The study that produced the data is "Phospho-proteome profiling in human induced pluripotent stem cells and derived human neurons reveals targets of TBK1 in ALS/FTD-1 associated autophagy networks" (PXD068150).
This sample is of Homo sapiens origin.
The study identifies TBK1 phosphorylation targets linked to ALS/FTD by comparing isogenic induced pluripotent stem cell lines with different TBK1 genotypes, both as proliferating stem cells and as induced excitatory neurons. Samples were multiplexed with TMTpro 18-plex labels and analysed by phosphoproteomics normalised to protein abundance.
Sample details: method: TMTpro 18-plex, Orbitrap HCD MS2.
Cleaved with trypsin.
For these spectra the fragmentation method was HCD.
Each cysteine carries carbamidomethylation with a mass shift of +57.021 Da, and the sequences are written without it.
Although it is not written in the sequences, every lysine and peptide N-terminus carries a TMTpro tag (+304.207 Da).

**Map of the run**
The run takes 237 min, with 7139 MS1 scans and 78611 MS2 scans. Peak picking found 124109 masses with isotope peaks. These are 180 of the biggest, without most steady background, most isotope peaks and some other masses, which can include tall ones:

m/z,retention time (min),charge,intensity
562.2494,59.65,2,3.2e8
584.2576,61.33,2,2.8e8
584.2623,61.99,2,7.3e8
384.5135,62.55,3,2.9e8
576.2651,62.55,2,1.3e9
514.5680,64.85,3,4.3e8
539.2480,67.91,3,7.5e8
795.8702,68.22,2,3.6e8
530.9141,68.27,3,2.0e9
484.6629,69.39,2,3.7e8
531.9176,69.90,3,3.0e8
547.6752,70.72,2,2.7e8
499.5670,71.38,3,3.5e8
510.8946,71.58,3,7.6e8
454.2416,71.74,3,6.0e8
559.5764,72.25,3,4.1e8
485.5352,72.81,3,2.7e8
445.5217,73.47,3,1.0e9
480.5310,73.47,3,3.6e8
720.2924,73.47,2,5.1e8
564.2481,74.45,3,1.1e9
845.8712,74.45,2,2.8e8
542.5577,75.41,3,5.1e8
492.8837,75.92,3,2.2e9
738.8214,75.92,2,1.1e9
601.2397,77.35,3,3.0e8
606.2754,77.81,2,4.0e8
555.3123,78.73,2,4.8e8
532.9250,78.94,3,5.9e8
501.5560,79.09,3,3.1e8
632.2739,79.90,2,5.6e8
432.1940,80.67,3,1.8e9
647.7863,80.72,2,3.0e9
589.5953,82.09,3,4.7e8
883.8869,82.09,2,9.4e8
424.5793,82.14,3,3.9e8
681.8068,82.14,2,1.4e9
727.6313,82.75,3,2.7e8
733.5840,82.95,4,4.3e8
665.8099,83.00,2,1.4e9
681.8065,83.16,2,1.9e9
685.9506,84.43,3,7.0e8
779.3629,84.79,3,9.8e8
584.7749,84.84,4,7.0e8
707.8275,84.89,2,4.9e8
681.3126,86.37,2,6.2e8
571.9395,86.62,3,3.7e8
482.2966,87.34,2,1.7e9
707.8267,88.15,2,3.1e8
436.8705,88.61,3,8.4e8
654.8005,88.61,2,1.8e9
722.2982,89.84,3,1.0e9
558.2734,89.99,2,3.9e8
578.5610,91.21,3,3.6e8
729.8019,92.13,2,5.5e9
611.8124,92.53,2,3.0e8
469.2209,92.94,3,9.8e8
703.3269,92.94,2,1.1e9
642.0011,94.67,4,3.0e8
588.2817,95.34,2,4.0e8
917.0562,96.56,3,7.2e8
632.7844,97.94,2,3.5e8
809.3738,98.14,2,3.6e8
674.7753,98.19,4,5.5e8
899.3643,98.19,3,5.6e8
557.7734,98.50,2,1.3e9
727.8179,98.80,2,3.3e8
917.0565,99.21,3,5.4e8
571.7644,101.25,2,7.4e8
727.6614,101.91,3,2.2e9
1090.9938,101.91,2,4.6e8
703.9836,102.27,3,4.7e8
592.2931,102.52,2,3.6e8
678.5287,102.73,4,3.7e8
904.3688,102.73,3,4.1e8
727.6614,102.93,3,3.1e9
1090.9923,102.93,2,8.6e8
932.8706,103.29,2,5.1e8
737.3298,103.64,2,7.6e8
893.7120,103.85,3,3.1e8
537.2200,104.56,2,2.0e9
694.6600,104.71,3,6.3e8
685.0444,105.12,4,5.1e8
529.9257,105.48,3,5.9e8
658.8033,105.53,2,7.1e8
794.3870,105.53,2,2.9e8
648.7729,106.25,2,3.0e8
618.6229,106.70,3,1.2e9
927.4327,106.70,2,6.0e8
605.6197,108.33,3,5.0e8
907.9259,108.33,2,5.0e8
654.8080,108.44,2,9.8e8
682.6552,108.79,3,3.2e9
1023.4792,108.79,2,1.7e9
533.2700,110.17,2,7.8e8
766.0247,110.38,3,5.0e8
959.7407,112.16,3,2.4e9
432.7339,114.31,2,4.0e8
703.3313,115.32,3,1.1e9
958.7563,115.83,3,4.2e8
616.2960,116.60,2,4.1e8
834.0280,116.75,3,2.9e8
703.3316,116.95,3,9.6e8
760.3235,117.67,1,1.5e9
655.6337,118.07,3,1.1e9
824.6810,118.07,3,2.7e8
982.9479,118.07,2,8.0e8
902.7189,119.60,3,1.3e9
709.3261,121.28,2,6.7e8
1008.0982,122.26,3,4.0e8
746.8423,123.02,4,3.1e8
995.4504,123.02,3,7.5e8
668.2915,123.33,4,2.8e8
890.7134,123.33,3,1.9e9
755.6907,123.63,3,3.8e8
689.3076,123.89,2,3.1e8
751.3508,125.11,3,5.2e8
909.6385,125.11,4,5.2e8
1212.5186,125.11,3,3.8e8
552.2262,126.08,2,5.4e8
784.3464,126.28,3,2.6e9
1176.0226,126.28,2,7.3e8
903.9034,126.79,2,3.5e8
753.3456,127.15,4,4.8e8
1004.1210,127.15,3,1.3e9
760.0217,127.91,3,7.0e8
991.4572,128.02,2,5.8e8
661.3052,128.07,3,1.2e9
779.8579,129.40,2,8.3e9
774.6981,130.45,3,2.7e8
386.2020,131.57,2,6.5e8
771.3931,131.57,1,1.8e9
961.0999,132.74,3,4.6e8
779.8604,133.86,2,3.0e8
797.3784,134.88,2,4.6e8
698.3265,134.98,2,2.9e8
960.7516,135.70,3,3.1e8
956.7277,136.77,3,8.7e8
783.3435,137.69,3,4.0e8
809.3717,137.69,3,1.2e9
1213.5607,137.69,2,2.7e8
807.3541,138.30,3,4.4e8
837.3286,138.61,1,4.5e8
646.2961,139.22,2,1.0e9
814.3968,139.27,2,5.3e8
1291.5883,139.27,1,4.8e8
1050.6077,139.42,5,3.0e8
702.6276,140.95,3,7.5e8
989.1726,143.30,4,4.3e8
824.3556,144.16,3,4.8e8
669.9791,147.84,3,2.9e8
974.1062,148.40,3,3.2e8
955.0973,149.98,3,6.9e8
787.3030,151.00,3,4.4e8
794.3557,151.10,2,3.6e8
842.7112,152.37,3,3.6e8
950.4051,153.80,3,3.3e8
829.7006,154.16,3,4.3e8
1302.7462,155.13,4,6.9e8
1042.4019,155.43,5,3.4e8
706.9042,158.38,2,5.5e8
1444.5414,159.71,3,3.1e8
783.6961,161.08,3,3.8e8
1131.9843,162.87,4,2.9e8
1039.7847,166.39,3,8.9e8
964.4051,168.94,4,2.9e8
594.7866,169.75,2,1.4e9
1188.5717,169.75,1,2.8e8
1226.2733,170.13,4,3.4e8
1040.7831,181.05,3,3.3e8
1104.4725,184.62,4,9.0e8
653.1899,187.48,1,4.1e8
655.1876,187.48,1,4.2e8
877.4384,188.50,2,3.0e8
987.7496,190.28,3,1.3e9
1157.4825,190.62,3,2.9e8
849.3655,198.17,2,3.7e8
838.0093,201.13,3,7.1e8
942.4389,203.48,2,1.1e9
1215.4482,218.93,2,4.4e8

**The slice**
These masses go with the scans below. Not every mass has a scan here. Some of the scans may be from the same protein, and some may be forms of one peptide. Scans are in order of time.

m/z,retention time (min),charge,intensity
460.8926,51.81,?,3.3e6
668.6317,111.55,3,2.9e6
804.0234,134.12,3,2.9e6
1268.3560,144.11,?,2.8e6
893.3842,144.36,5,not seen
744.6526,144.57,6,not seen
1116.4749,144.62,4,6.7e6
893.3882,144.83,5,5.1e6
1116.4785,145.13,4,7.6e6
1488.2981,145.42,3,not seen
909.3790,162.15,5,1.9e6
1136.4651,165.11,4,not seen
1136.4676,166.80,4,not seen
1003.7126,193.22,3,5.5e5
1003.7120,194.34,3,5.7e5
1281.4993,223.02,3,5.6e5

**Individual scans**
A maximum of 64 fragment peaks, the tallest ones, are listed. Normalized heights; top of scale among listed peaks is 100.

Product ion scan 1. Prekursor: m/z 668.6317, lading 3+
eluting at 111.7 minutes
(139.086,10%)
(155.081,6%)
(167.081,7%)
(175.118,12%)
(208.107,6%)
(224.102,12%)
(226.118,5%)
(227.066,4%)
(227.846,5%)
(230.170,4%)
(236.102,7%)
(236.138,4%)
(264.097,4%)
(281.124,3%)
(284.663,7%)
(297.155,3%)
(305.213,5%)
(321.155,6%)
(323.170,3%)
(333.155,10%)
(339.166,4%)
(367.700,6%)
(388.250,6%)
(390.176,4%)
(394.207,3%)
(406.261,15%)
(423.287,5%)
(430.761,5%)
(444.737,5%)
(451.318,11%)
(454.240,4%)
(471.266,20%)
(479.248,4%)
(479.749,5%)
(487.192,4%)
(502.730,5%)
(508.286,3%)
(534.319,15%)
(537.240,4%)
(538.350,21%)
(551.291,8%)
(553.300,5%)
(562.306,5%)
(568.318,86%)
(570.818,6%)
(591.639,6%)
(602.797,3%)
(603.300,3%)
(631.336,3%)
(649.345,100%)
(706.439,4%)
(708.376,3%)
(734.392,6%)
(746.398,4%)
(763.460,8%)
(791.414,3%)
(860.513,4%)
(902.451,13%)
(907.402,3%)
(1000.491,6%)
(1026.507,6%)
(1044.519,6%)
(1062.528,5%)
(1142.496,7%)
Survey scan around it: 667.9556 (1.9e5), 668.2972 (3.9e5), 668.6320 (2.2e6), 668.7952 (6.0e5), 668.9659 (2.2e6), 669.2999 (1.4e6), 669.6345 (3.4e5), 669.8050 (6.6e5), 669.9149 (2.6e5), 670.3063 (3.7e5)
Ranked matches:
#1 TQDPSS[Phospho]PGTT[Phospho]PPQAR	65%
#2 TQDPSS[Phospho]PGT[Phospho]TPPQAR	25%
#3 TQDPS[Phospho]SPGTT[Phospho]PPQAR	5%
Labelled peaks for the leading candidate:
y1: 175.118
y4: 471.266
y4^2: 236.138
y5: 568.318
y5^2: 284.663
y8: 907.402
y9^2: 502.730
b1: 406.261
b2: 534.319
b3: 649.345
b4: 746.398
y4-NH3: 454.240
y5-NH3: 551.291
y10-H3PO4^2: 537.240
b3-H2O: 631.336
b6-H3PO4: 902.451
internal PG: 155.081
internal PQ: 226.118
internal PQA: 297.155
internal PPQ: 323.170
internal PPQA: 394.207
whole tag: 305.213

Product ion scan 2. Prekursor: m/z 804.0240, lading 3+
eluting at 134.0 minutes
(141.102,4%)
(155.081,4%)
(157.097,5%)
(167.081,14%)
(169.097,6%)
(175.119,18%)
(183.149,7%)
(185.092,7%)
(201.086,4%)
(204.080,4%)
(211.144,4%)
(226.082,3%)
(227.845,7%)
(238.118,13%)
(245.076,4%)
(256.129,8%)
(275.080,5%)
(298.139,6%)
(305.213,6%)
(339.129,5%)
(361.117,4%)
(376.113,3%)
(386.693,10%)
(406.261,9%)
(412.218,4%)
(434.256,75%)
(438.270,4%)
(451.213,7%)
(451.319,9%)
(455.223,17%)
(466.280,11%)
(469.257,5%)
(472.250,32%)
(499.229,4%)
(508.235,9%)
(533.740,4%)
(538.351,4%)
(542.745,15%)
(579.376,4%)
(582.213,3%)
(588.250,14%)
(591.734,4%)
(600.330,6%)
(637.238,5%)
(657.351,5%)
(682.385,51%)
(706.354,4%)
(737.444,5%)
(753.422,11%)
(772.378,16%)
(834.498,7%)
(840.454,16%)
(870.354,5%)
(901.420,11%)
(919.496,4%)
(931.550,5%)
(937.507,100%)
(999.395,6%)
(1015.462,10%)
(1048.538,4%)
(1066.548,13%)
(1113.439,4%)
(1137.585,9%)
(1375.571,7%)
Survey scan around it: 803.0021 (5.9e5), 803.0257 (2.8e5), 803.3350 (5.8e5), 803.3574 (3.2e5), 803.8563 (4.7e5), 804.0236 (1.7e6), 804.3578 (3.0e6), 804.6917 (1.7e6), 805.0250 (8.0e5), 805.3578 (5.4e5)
Ranked matches:
#1 EPS[Phospho]GDENCAEPSAPLPAER	99%
Labelled peaks:
y1: 175.119
y4: 472.250
y6: 682.385
y7: 753.422
y8: 840.454
y9: 937.507
y9^2: 469.257
y10: 1066.548
y11: 1137.585
b1: 434.256
b5: 870.354
b6: 999.395
b7: 1113.439
y4-NH3: 455.223
y8-NH3^2: 412.218
y9-H2O: 919.496
y10-H2O: 1048.538
b3-H3PO4: 600.330
b4-H3PO4: 657.351
b5-H3PO4: 772.378
b6-H3PO4: 901.420
b7-H3PO4: 1015.462
b10-H3PO4: 1375.571
a1: 406.261
internal AP-CO: 141.102
internal PS-CO: 157.097
internal PS-H2O: 167.081
internal AP: 169.097
internal PL-CO: 183.149
internal PS: 185.092
internal AE: 201.086
internal PL: 211.144
internal PSA-H2O: 238.118
internal DE: 245.076
internal PSA: 256.129
internal NC: 275.080
internal AEP: 298.139
internal CAE: 361.117
whole tag: 305.213

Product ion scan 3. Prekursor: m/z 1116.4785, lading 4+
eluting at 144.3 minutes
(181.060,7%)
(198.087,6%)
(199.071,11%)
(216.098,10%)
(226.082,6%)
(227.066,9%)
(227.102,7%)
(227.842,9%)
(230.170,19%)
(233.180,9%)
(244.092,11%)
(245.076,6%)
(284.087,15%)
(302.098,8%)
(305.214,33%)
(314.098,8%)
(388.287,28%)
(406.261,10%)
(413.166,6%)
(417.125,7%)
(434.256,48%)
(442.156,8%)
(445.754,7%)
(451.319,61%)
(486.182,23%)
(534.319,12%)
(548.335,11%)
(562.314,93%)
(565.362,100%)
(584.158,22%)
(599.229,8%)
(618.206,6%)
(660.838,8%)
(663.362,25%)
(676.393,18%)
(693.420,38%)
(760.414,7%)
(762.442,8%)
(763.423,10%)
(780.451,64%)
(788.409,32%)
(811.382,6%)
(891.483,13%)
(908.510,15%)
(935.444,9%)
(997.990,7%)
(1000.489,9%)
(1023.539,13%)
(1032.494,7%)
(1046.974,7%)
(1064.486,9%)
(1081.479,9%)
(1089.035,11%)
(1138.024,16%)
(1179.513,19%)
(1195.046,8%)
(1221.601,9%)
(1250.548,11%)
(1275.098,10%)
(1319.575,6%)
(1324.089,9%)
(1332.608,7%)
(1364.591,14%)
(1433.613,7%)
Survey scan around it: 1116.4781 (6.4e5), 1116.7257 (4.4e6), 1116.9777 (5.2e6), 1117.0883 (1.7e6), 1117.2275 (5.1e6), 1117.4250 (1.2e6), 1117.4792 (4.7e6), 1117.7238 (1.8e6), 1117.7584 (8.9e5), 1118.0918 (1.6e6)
Ranked matches:
#1 EQPEM[Oxidation]EDANS[Phospho]EKS[Phospho]INEENGEVS[Phospho]EDQSQNK	98%
Labelled peaks:
y1: 451.319
y2: 565.362
y3: 693.420
y4: 780.451
y5: 908.510
y6: 1023.539
y8: 1319.575
b1: 434.256
b2: 562.314
b4: 788.409
b5: 935.444
b6: 1064.486
b7: 1179.513
b8: 1250.548
b9: 1364.591
b12^2: 1046.974
y2-NH3: 548.335
y3-NH3: 676.393
y4-H2O: 762.442
y4-NH3: 763.423
y5-NH3: 891.483
y5-H2O^2: 445.754
y8-H3PO4: 1221.601
y9-H3PO4^2: 660.838
b6-CH4SO: 1000.489
b10-H3PO4: 1433.613
b12-H3PO4^2: 997.990
b13-H3PO4^2: 1081.479
b14-H3PO4^2: 1138.024
b15-H3PO4^2: 1195.046
b17-H3PO4^2: 1324.089
a1: 406.261
a2: 534.319
a4: 760.414
internal QS-H2O: 198.087
internal QS: 216.098
internal NE-H2O: 226.082
internal ED-H2O: 227.066
internal PE: 227.102
internal NE: 244.092
internal ED: 245.076
internal PEM[Oxidation]ED: 618.206
whole tag: 305.214

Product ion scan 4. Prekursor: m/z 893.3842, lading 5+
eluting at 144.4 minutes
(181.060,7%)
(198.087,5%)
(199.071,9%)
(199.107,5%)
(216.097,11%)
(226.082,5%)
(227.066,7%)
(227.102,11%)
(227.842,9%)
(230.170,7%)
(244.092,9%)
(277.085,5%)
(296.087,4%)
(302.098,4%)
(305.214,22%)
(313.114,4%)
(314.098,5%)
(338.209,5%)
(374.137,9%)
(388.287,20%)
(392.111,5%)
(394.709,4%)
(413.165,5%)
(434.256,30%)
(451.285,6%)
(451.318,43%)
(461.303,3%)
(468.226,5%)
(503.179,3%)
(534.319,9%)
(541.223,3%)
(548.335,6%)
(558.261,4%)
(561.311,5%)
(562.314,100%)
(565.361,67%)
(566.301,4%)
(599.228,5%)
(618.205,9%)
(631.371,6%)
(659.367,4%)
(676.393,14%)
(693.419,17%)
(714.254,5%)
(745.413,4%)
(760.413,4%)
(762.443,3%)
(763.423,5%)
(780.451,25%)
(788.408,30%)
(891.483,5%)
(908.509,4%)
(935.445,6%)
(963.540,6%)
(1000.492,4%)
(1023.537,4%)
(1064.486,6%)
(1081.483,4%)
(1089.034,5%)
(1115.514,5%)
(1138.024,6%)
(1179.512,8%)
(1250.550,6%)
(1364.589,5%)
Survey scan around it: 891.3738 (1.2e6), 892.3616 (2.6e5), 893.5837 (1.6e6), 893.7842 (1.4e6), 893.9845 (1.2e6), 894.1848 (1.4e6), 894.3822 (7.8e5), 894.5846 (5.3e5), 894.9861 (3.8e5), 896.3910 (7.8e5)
The same neutral mass as scan 3, at another charge and at about the same time. The peaks in common include that scan's b8, b9, y1, y2, y3, y4, y5 and y6.
Ranked matches:
#1 EQPEM[Oxidation]EDANS[Phospho]EKS[Phospho]INEENGEVS[Phospho]EDQSQNK	95%
Labelled peaks:
y1: 451.318
y2: 565.361
y3: 693.419
y4: 780.451
y5: 908.509
y6: 1023.537
b1: 434.256
b2: 562.314
b3: 659.367
b4: 788.408
b5: 935.445
b6: 1064.486
b7: 1179.512
b8: 1250.550
b9: 1364.589
y2-NH3: 548.335
y3-NH3: 676.393
y4-H2O: 762.443
y4-NH3: 763.423
y5-NH3: 891.483
b6-CH4SO: 1000.492
b7-CH4SO: 1115.514
b13-H3PO4^2: 1081.483
b14-H3PO4^2: 1138.024
a2: 534.319
a3: 631.371
a4: 760.413
internal QS-H2O: 198.087
internal PE-CO: 199.107
internal QS: 216.097
internal NE-H2O: 226.082
internal PE: 227.102
internal NE: 244.092
internal EM[Oxidation]: 277.085
internal PEM[Oxidation]: 374.137
internal M[Oxidation]ED: 392.111
internal PEM[Oxidation]E: 503.179
internal PEM[Oxidation]ED: 618.205
whole tag: 305.214

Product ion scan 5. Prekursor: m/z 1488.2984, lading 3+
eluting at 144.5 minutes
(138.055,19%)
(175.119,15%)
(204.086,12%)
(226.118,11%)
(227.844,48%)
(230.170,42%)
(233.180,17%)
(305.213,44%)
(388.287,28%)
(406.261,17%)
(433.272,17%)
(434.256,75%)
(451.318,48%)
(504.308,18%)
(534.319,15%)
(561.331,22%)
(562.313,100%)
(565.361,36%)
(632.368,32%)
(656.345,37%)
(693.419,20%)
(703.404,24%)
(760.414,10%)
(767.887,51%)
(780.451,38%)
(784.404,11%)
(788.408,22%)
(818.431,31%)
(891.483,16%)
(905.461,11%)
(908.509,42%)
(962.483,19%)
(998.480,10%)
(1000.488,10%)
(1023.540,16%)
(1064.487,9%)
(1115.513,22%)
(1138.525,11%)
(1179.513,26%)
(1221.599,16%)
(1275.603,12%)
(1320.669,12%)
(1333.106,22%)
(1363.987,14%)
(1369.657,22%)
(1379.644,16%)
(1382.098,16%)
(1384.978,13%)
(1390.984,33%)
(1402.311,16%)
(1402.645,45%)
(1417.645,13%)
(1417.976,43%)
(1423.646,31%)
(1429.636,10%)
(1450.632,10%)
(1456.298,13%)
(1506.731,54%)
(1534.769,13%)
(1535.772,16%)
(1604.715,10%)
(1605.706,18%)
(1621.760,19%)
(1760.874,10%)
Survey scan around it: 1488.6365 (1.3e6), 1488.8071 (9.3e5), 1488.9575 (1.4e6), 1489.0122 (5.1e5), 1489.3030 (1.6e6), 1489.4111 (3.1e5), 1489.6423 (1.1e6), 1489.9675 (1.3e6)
The same neutral mass as scan 4, in a different charge state and at about the same time. Recurring here: scan 4's b6, b7, y1, y2, y3, y4, y5 and y6.
Ranked matches:
#1 EQPEM[Oxidation]EDANS[Phospho]EKS[Phospho]INEENGEVS[Phospho]EDQSQNK	90%
Labelled peaks:
y1: 451.318
y2: 565.361
y3: 693.419
y4: 780.451
y5: 908.509
y6: 1023.540
y11: 1604.715
b1: 434.256
b2: 562.313
b4: 788.408
b6: 1064.487
b7: 1179.513
y5-NH3: 891.483
y8-H3PO4: 1221.599
y9-H3PO4: 1320.669
y11-H3PO4: 1506.731
b6-CH4SO: 1000.488
b7-CH4SO: 1115.513
a1: 406.261
a2: 534.319
a4: 760.414
whole tag: 305.213
y11 isotope: 1605.706

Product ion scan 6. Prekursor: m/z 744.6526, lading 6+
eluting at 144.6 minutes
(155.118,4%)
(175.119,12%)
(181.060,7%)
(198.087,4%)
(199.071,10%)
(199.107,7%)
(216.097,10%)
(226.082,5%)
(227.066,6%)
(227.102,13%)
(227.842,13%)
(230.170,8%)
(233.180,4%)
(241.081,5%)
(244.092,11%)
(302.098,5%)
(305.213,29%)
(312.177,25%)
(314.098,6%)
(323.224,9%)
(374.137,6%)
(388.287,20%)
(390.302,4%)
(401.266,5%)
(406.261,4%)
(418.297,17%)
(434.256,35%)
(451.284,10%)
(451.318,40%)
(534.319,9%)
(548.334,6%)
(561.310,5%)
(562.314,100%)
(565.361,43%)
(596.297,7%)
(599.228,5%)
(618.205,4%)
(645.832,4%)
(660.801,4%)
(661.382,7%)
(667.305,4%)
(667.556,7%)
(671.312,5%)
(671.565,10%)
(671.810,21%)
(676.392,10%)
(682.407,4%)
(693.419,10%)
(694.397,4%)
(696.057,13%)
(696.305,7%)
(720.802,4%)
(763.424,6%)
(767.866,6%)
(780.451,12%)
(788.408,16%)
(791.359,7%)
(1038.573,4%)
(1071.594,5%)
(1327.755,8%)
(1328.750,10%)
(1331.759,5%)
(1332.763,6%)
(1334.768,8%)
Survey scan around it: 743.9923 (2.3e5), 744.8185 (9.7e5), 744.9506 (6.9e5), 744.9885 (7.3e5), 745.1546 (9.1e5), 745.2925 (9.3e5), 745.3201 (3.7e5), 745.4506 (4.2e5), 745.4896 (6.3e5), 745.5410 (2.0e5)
The same neutral mass as scan 5, at another charge and at about the same time. Shared peaks include scan 5's b1, b2, b4, y1, y2, y3 and y4.
Ranked matches:
#1 EQPEM[Oxidation]EDANS[Phospho]EKS[Phospho]INEENGEVS[Phospho]EDQSQNK	65%
Labelled peaks:
y1: 451.318
y2: 565.361
y3: 693.419
y4: 780.451
b1: 434.256
b2: 562.314
b4: 788.408
y2-NH3: 548.334
y3-NH3: 676.392
y4-NH3: 763.424
a1: 406.261
a2: 534.319
internal QS-H2O: 198.087
internal PE-CO: 199.107
internal QS: 216.097
internal NE-H2O: 226.082
internal PE: 227.102
internal NE: 244.092
internal PEM[Oxidation]: 374.137
internal PEM[Oxidation]ED: 618.205
whole tag: 305.213

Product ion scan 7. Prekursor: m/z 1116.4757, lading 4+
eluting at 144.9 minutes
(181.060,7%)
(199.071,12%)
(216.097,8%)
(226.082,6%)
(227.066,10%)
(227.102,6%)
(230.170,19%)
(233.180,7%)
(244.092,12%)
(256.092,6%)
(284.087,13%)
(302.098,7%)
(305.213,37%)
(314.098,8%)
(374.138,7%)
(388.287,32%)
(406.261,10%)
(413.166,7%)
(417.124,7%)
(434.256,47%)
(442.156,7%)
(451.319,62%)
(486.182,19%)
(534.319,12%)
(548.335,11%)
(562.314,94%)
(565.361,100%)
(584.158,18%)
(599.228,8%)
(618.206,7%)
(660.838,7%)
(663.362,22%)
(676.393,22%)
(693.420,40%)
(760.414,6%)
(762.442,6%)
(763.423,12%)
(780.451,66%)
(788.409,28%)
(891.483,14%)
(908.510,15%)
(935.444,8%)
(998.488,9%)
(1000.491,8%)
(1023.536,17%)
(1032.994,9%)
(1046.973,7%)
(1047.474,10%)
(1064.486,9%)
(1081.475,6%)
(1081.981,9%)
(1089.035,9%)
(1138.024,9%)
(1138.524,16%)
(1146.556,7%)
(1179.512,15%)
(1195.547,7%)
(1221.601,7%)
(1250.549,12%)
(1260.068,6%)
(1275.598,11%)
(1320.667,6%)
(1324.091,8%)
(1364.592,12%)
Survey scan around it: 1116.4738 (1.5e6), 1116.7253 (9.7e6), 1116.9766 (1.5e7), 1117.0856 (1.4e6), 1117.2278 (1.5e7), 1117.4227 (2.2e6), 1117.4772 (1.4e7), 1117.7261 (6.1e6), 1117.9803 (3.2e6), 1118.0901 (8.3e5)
The same neutral mass as scan 5, in a different charge state and at about the same time. Recurring here: scan 5's b6, b7, y1, y2, y3, y4, y5 and y6.
Ranked matches:
#1 EQPEM[Oxidation]EDANS[Phospho]EKS[Phospho]INEENGEVS[Phospho]EDQSQNK	95%
Labelled peaks:
y1: 451.319
y2: 565.361
y3: 693.420
y4: 780.451
y5: 908.510
y6: 1023.536
b1: 434.256
b2: 562.314
b4: 788.409
b5: 935.444
b6: 1064.486
b7: 1179.512
b8: 1250.549
b9: 1364.592
b12^2: 1046.973
y2-NH3: 548.335
y3-NH3: 676.393
y4-H2O: 762.442
y4-NH3: 763.423
y5-NH3: 891.483
y8-H3PO4: 1221.601
y9-H3PO4: 1320.667
y9-H3PO4^2: 660.838
b6-CH4SO: 1000.491
b13-H3PO4^2: 1081.475
b14-H3PO4^2: 1138.024
b17-H3PO4^2: 1324.091
a1: 406.261
a2: 534.319
a4: 760.414
internal QS: 216.097
internal NE-H2O: 226.082
internal PE: 227.102
internal NE: 244.092
internal PEM[Oxidation]: 374.138
internal PEM[Oxidation]ED: 618.206
whole tag: 305.213
b12^2 isotope: 1047.474
b13-H3PO4^2 isotope: 1081.981
b14-H3PO4^2 isotope: 1138.524

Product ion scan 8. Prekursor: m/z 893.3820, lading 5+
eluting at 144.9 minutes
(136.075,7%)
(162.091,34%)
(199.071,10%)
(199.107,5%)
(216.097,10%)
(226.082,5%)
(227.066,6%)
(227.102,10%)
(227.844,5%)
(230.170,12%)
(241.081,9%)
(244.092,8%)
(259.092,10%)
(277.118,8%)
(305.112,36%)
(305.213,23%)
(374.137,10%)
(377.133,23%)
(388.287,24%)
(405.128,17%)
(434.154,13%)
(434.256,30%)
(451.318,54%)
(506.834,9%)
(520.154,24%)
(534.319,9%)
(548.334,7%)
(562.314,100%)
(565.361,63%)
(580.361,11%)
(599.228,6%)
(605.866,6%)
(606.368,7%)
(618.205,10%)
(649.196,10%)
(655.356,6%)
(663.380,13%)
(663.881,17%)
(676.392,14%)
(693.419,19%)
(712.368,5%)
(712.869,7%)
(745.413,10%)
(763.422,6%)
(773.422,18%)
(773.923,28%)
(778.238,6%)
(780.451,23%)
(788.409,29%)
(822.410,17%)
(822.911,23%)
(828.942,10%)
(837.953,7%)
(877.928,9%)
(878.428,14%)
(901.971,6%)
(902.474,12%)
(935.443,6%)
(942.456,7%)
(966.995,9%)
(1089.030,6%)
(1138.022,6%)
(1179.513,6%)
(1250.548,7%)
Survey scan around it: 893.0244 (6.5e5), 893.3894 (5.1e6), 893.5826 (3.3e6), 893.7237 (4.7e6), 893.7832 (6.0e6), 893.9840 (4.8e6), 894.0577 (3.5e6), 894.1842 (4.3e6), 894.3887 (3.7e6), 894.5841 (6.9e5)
Same neutral mass as scan 7, in a different charge state and at about the same time. Shared peaks include that scan's b4, b5, b7, b8, y1, y2, y3 and y4.
Ranked matches:
#1 EQPEM[Oxidation]EDANS[Phospho]EKS[Phospho]INEENGEVS[Phospho]EDQSQNK	80%
Labelled peaks:
y1: 451.318
y2: 565.361
y3: 693.419
y4: 780.451
b1: 434.256
b2: 562.314
b4: 788.409
b5: 935.443
b7: 1179.513
b8: 1250.548
y2-NH3: 548.334
y3-NH3: 676.392
y4-NH3: 763.422
b14-H3PO4^2: 1138.022
a2: 534.319
internal PEM[Oxidation]: 374.137
internal PEM[Oxidation]ED: 618.205
whole tag: 305.213

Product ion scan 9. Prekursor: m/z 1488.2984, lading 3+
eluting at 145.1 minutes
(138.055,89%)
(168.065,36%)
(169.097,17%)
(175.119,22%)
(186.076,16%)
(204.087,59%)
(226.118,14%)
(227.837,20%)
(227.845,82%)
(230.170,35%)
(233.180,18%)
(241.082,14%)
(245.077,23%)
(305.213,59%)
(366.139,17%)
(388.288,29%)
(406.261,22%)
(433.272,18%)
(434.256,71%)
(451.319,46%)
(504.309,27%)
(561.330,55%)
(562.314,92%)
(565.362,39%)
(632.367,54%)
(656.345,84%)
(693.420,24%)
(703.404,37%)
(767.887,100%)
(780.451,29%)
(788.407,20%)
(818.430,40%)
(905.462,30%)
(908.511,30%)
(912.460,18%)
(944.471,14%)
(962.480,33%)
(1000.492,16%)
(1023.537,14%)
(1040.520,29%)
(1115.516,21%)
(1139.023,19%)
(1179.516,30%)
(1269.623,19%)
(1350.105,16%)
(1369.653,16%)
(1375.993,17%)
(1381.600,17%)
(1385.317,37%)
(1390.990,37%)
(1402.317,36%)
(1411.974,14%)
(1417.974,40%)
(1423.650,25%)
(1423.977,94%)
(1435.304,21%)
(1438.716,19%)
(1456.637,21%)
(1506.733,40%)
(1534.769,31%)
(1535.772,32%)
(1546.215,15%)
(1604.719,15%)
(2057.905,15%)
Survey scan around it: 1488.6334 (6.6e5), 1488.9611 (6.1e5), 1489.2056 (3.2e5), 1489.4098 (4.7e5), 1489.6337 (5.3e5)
The same precursor as scan 5. Recurring here: scan 5's b7, y1, y2, y3, y4, y5, y6 and y11.
Ranked matches:
#1 EQPEM[Oxidation]EDANS[Phospho]EKS[Phospho]INEENGEVS[Phospho]EDQSQNK	75%
Labelled peaks:
y1: 451.319
y2: 565.362
y3: 693.420
y4: 780.451
y5: 908.511
y6: 1023.537
y11: 1604.719
b1: 434.256
b2: 562.314
b4: 788.407
b7: 1179.516
y11-H3PO4: 1506.733
b6-CH4SO: 1000.492
b7-CH4SO: 1115.516
a1: 406.261
whole tag: 305.213

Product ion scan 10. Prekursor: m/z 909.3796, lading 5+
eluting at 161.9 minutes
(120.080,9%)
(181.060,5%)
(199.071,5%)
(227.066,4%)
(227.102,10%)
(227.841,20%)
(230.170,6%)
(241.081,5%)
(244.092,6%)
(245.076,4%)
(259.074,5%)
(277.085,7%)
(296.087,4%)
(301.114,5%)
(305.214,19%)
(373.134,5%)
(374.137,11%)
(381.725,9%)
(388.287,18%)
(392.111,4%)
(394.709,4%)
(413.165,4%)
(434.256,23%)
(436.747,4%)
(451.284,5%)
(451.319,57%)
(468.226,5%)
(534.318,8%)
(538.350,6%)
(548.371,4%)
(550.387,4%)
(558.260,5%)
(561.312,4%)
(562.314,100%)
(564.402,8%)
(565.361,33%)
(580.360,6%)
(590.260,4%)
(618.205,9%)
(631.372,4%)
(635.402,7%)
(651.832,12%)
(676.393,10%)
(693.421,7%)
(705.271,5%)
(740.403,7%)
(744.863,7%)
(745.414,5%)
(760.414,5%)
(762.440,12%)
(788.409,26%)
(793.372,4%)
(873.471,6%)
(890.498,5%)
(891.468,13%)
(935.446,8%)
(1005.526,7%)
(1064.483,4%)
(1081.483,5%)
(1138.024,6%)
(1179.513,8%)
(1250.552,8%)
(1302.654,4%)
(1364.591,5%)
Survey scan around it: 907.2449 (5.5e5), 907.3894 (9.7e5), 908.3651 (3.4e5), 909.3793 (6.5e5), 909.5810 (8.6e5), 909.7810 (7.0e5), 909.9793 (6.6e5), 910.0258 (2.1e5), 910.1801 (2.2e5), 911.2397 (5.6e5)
Relative to scan 3, the neutral mass is about 79.98 Da heavier. The peaks in common include that scan's b5, b6, b7, b8, b9, y1, y2 and y3.
Ranked matches:
#1 EQPEM[Oxidation]EDANS[Phospho]EKS[Phospho]INEENGEVS[Phospho]EDQS[Phospho]QNK	95%
Labelled peaks:
y1: 451.319
y2: 565.361
y3: 693.421
b1: 434.256
b2: 562.314
b4: 788.409
b5: 935.446
b6: 1064.483
b7: 1179.513
b8: 1250.552
b9: 1364.591
y3-NH3: 676.393
y4-H3PO4: 762.440
y4-H3PO4^2: 381.725
y5-H3PO4: 890.498
y6-H3PO4: 1005.526
b13-H3PO4^2: 1081.483
b14-H3PO4^2: 1138.024
a2: 534.318
a3: 631.372
a4: 760.414
internal ED-H2O: 227.066
internal PE: 227.102
internal NE: 244.092
internal ED: 245.076
internal EM[Oxidation]-H2O: 259.074
internal EM[Oxidation]: 277.085
internal DAN: 301.114
internal NEE: 373.134
internal PEM[Oxidation]: 374.137
internal M[Oxidation]ED: 392.111
internal PEM[Oxidation]ED: 618.205
whole tag: 305.214

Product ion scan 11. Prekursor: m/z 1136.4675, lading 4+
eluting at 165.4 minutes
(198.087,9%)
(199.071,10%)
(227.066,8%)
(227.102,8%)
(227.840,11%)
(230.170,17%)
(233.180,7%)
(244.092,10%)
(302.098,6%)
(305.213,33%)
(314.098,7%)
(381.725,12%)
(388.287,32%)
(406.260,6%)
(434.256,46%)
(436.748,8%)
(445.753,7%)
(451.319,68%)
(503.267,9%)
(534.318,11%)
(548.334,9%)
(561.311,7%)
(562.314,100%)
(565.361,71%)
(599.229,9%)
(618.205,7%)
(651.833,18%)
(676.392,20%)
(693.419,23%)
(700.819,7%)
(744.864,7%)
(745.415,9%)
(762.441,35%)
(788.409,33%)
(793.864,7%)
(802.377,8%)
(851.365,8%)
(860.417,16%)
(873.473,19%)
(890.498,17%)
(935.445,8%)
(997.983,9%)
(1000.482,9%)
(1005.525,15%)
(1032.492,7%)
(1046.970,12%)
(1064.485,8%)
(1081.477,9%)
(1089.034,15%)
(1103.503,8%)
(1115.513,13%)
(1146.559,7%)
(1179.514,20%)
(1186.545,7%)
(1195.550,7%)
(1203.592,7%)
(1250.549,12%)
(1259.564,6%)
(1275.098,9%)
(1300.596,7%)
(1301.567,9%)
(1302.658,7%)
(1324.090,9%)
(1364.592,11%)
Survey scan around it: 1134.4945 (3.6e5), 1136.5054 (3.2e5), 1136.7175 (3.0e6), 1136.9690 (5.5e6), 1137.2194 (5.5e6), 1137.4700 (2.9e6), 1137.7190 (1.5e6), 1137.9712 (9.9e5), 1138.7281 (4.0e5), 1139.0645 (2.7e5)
The same neutral mass as scan 10, at another charge, but 3 min later. The peaks in common include scan 10's b5, b6, b7, b8, b9, y1, y2 and y3.
Ranked matches:
#1 EQPEM[Oxidation]EDANS[Phospho]EKS[Phospho]INEENGEVS[Phospho]EDQS[Phospho]QNK	95%
Labelled peaks:
y1: 451.319
y2: 565.361
y3: 693.419
y4: 860.417
y6: 1103.503
b1: 434.256
b2: 562.314
b4: 788.409
b5: 935.445
b6: 1064.485
b7: 1179.514
b8: 1250.549
b9: 1364.592
b12^2: 1046.970
y2-NH3: 548.334
y3-NH3: 676.392
y4-H3PO4: 762.441
y4-H3PO4^2: 381.725
y5-H3PO4: 890.498
y5-H3PO4^2: 445.753
y6-H3PO4: 1005.525
y6-H3PO4^2: 503.267
y8-H3PO4: 1301.567
y9-H3PO4^2: 700.819
b6-CH4SO: 1000.482
b7-CH4SO: 1115.513
b8-CH4SO: 1186.545
b9-CH4SO: 1300.596
b12-H3PO4^2: 997.983
b13-H3PO4^2: 1081.477
b16-H3PO4^2: 1259.564
b17-H3PO4^2: 1324.090
a1: 406.260
a2: 534.318
internal PE: 227.102
internal NE: 244.092
internal PEM[Oxidation]ED: 618.205
whole tag: 305.213

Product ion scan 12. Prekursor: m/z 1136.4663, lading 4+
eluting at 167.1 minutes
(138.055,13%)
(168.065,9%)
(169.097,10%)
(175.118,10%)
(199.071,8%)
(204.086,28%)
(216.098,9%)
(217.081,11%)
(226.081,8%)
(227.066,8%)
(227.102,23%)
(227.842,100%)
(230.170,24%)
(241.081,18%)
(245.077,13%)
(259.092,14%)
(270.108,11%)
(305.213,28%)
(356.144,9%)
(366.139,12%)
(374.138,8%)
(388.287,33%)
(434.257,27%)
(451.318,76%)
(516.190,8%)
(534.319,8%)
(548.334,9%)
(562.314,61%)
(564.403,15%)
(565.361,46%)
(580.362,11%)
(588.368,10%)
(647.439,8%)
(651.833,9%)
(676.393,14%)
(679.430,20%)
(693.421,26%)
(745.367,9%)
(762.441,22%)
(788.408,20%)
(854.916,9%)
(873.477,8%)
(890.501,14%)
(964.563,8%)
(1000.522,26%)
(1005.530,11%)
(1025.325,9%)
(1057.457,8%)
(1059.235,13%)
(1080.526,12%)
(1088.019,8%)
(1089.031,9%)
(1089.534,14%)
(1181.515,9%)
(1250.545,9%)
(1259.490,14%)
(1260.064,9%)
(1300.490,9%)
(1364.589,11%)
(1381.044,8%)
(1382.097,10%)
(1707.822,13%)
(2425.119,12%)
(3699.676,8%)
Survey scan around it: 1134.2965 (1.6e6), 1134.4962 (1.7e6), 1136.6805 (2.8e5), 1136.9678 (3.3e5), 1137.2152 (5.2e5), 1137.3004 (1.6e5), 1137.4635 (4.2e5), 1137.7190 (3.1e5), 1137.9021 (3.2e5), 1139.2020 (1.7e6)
The same precursor as scan 11, but 2 min later. Recurring here: scan 11's b1, b2, b4, b8, b9, y1, y2 and y3.
Ranked matches:
#1 EQPEM[Oxidation]EDANS[Phospho]EKS[Phospho]INEENGEVS[Phospho]EDQS[Phospho]QNK	70%
Labelled peaks:
y1: 451.318
y2: 565.361
y3: 693.421
b1: 434.257
b2: 562.314
b4: 788.408
b8: 1250.545
b9: 1364.589
y2-NH3: 548.334
y3-NH3: 676.393
y4-H3PO4: 762.441
y5-H3PO4: 890.501
y6-H3PO4: 1005.530
a2: 534.319
internal PEM[Oxidation]: 374.138
whole tag: 305.213

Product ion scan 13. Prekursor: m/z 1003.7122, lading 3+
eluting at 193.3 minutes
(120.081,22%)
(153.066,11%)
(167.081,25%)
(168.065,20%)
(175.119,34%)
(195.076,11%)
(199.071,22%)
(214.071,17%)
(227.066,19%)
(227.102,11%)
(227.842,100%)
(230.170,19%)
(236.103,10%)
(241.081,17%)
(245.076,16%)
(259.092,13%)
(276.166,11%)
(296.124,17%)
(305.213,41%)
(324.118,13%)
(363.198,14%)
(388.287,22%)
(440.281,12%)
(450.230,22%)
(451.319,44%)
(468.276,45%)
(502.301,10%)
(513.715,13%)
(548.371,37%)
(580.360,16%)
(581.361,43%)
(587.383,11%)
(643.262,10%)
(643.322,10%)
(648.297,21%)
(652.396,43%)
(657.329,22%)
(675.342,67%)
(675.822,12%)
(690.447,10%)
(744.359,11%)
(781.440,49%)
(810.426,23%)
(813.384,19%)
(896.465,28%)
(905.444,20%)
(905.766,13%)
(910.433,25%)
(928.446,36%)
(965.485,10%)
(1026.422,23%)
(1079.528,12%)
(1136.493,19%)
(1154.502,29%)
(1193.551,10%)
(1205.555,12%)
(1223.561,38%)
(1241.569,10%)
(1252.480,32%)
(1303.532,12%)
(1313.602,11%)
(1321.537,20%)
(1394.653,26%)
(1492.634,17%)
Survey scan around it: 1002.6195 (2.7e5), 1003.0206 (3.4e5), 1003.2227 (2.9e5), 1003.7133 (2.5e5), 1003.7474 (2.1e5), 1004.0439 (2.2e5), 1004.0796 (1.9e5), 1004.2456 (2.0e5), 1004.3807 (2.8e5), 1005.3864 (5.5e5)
Ranked matches:
#1 YLAEDS[Phospho]NM[Oxidation]S[Phospho]VPS[Phospho]EPSS[Phospho]PQSSTR	95%
Labelled peaks:
y1: 175.119
y2: 276.166
y3: 363.198
y4: 450.230
y6: 675.342
y9: 1026.422
y9^2: 513.715
b1: 468.276
b2: 581.361
b3: 652.396
b4: 781.440
b5: 896.465
y6-H2O: 657.329
y7-H3PO4: 744.359
y9-H3PO4: 928.446
y12-H3PO4: 1321.537
b6-H3PO4: 965.485
b7-H3PO4: 1079.528
b10-H3PO4: 1492.634
a1: 440.281
whole tag: 305.213

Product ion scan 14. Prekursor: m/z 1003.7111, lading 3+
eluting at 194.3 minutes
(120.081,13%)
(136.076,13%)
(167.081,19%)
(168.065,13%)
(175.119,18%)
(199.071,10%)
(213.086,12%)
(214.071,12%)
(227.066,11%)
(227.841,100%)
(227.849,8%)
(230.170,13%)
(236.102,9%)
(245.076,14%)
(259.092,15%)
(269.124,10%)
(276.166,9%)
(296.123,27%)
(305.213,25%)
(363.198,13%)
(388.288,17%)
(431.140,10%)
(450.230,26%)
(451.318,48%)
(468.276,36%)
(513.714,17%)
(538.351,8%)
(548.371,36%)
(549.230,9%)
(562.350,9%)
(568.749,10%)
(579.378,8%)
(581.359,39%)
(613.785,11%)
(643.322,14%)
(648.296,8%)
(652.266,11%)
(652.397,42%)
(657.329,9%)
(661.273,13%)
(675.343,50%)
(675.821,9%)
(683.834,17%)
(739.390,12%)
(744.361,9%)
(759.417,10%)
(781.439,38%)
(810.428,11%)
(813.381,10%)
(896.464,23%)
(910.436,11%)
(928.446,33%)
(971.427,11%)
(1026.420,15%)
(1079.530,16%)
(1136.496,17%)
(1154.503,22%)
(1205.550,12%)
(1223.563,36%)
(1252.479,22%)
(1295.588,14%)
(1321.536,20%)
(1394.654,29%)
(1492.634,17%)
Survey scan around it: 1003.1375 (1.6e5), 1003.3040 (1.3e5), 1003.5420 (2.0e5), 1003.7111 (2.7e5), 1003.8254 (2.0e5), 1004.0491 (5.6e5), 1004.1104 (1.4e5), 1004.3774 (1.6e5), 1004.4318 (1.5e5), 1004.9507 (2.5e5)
Same precursor as scan 13. Shared peaks include that scan's b5, y1, y2, y3, y4, y6, y9 and y9^2.
Ranked matches:
#1 YLAEDS[Phospho]NM[Oxidation]S[Phospho]VPS[Phospho]EPSS[Phospho]PQSSTR	95%
Labelled peaks:
y1: 175.119
y2: 276.166
y3: 363.198
y4: 450.230
y6: 675.343
y9: 1026.420
y9^2: 513.714
b1: 468.276
b2: 581.359
b3: 652.397
b4: 781.439
b5: 896.464
y6-H2O: 657.329
y7-H3PO4: 744.361
y9-H3PO4: 928.446
y12-H3PO4: 1321.536
y12-H3PO4^2: 661.273
b7-H3PO4: 1079.530
b10-H3PO4: 1492.634
Imm-Y: 136.076
whole tag: 305.213

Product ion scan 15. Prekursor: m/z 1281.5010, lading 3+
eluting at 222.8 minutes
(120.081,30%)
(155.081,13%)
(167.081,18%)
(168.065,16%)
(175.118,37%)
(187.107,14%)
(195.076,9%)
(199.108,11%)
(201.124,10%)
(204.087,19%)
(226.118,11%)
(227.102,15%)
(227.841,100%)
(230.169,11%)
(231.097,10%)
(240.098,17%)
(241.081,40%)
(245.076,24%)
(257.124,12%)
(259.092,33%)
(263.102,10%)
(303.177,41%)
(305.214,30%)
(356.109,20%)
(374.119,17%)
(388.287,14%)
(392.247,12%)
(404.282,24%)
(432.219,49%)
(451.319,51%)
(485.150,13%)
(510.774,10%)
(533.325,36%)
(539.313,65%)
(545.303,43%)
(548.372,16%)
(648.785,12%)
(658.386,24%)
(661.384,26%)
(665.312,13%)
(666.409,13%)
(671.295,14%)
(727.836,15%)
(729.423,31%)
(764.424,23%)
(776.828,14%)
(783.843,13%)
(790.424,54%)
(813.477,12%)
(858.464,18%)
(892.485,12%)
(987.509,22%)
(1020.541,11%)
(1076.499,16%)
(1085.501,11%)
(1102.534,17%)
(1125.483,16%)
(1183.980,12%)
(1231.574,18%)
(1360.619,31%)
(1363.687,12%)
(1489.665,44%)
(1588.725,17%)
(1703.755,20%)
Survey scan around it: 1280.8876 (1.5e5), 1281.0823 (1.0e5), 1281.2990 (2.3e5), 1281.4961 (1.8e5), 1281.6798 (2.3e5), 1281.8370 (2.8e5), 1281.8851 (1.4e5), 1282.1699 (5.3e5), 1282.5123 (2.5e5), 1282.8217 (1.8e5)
Ranked matches:
#1 VEQES[Phospho]S[Phospho]S[Phospho]DDNLEDFDVEEEDEEALIEQR	90%
Labelled peaks:
y1: 175.118
y2: 303.177
y3: 432.219
y4: 545.303
y5: 658.386
y6: 729.423
y7: 858.464
y8: 987.509
y9: 1102.534
y10: 1231.574
y11: 1360.619
y12: 1489.665
y13: 1588.725
y14: 1703.755
b1: 404.282
b2: 533.325
b3: 661.384
b4: 790.424
y9-NH3: 1085.501
internal EE-CO: 231.097
internal EE-H2O: 241.081
internal ED: 245.076
internal EE: 259.092
internal DF: 263.102
internal EED-H2O: 356.109
internal EED: 374.119
Imm-F: 120.081
whole tag: 305.214

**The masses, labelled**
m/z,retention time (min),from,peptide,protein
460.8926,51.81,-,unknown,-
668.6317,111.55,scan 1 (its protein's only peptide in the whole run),TQDPSS[Phospho]PGTT[Phospho]PPQAR (site uncertain),CHAF1B (rests on one peptide)
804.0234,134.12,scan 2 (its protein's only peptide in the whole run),EPS[Phospho]GDENCAEPSAPLPAER,CHD6 (rests on one peptide)
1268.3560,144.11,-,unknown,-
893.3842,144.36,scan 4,EQPEM[Oxidation]EDANS[Phospho]EKS[Phospho]INEENGEVS[Phospho]EDQSQNK,PRP4K
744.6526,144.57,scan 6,EQPEM[Oxidation]EDANS[Phospho]EKS[Phospho]INEENGEVS[Phospho]EDQSQNK (uncertain),"PRP4K, if the peptide is right"
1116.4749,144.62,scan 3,EQPEM[Oxidation]EDANS[Phospho]EKS[Phospho]INEENGEVS[Phospho]EDQSQNK,PRP4K
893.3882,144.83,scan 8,EQPEM[Oxidation]EDANS[Phospho]EKS[Phospho]INEENGEVS[Phospho]EDQSQNK (uncertain),"PRP4K, if the peptide is right"
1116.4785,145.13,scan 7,EQPEM[Oxidation]EDANS[Phospho]EKS[Phospho]INEENGEVS[Phospho]EDQSQNK,PRP4K
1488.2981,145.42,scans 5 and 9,EQPEM[Oxidation]EDANS[Phospho]EKS[Phospho]INEENGEVS[Phospho]EDQSQNK,PRP4K
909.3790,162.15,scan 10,EQPEM[Oxidation]EDANS[Phospho]EKS[Phospho]INEENGEVS[Phospho]EDQS[Phospho]QNK,PRP4K
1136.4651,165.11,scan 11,EQPEM[Oxidation]EDANS[Phospho]EKS[Phospho]INEENGEVS[Phospho]EDQS[Phospho]QNK,PRP4K
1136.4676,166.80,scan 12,EQPEM[Oxidation]EDANS[Phospho]EKS[Phospho]INEENGEVS[Phospho]EDQS[Phospho]QNK (uncertain),"PRP4K, if the peptide is right"
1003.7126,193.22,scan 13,YLAEDS[Phospho]NM[Oxidation]S[Phospho]VPS[Phospho]EPSS[Phospho]PQSSTR,PRP4K
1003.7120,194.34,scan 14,YLAEDS[Phospho]NM[Oxidation]S[Phospho]VPS[Phospho]EPSS[Phospho]PQSSTR,PRP4K
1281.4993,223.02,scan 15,VEQES[Phospho]S[Phospho]S[Phospho]DDNLEDFDVEEEDEEALIEQR,PRP4K

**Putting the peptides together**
- Scans 3, 4, 5, 7, 10, 11, 13, 14 and 15: 3 peptides of Serine/threonine-protein kinase PRP4 homolog (PRP4K, Q13523). These scans cover residues 11-39, 514-541 and 554-575 of its 1007 residues. Scans 6, 8, 9 and 12 may belong here too.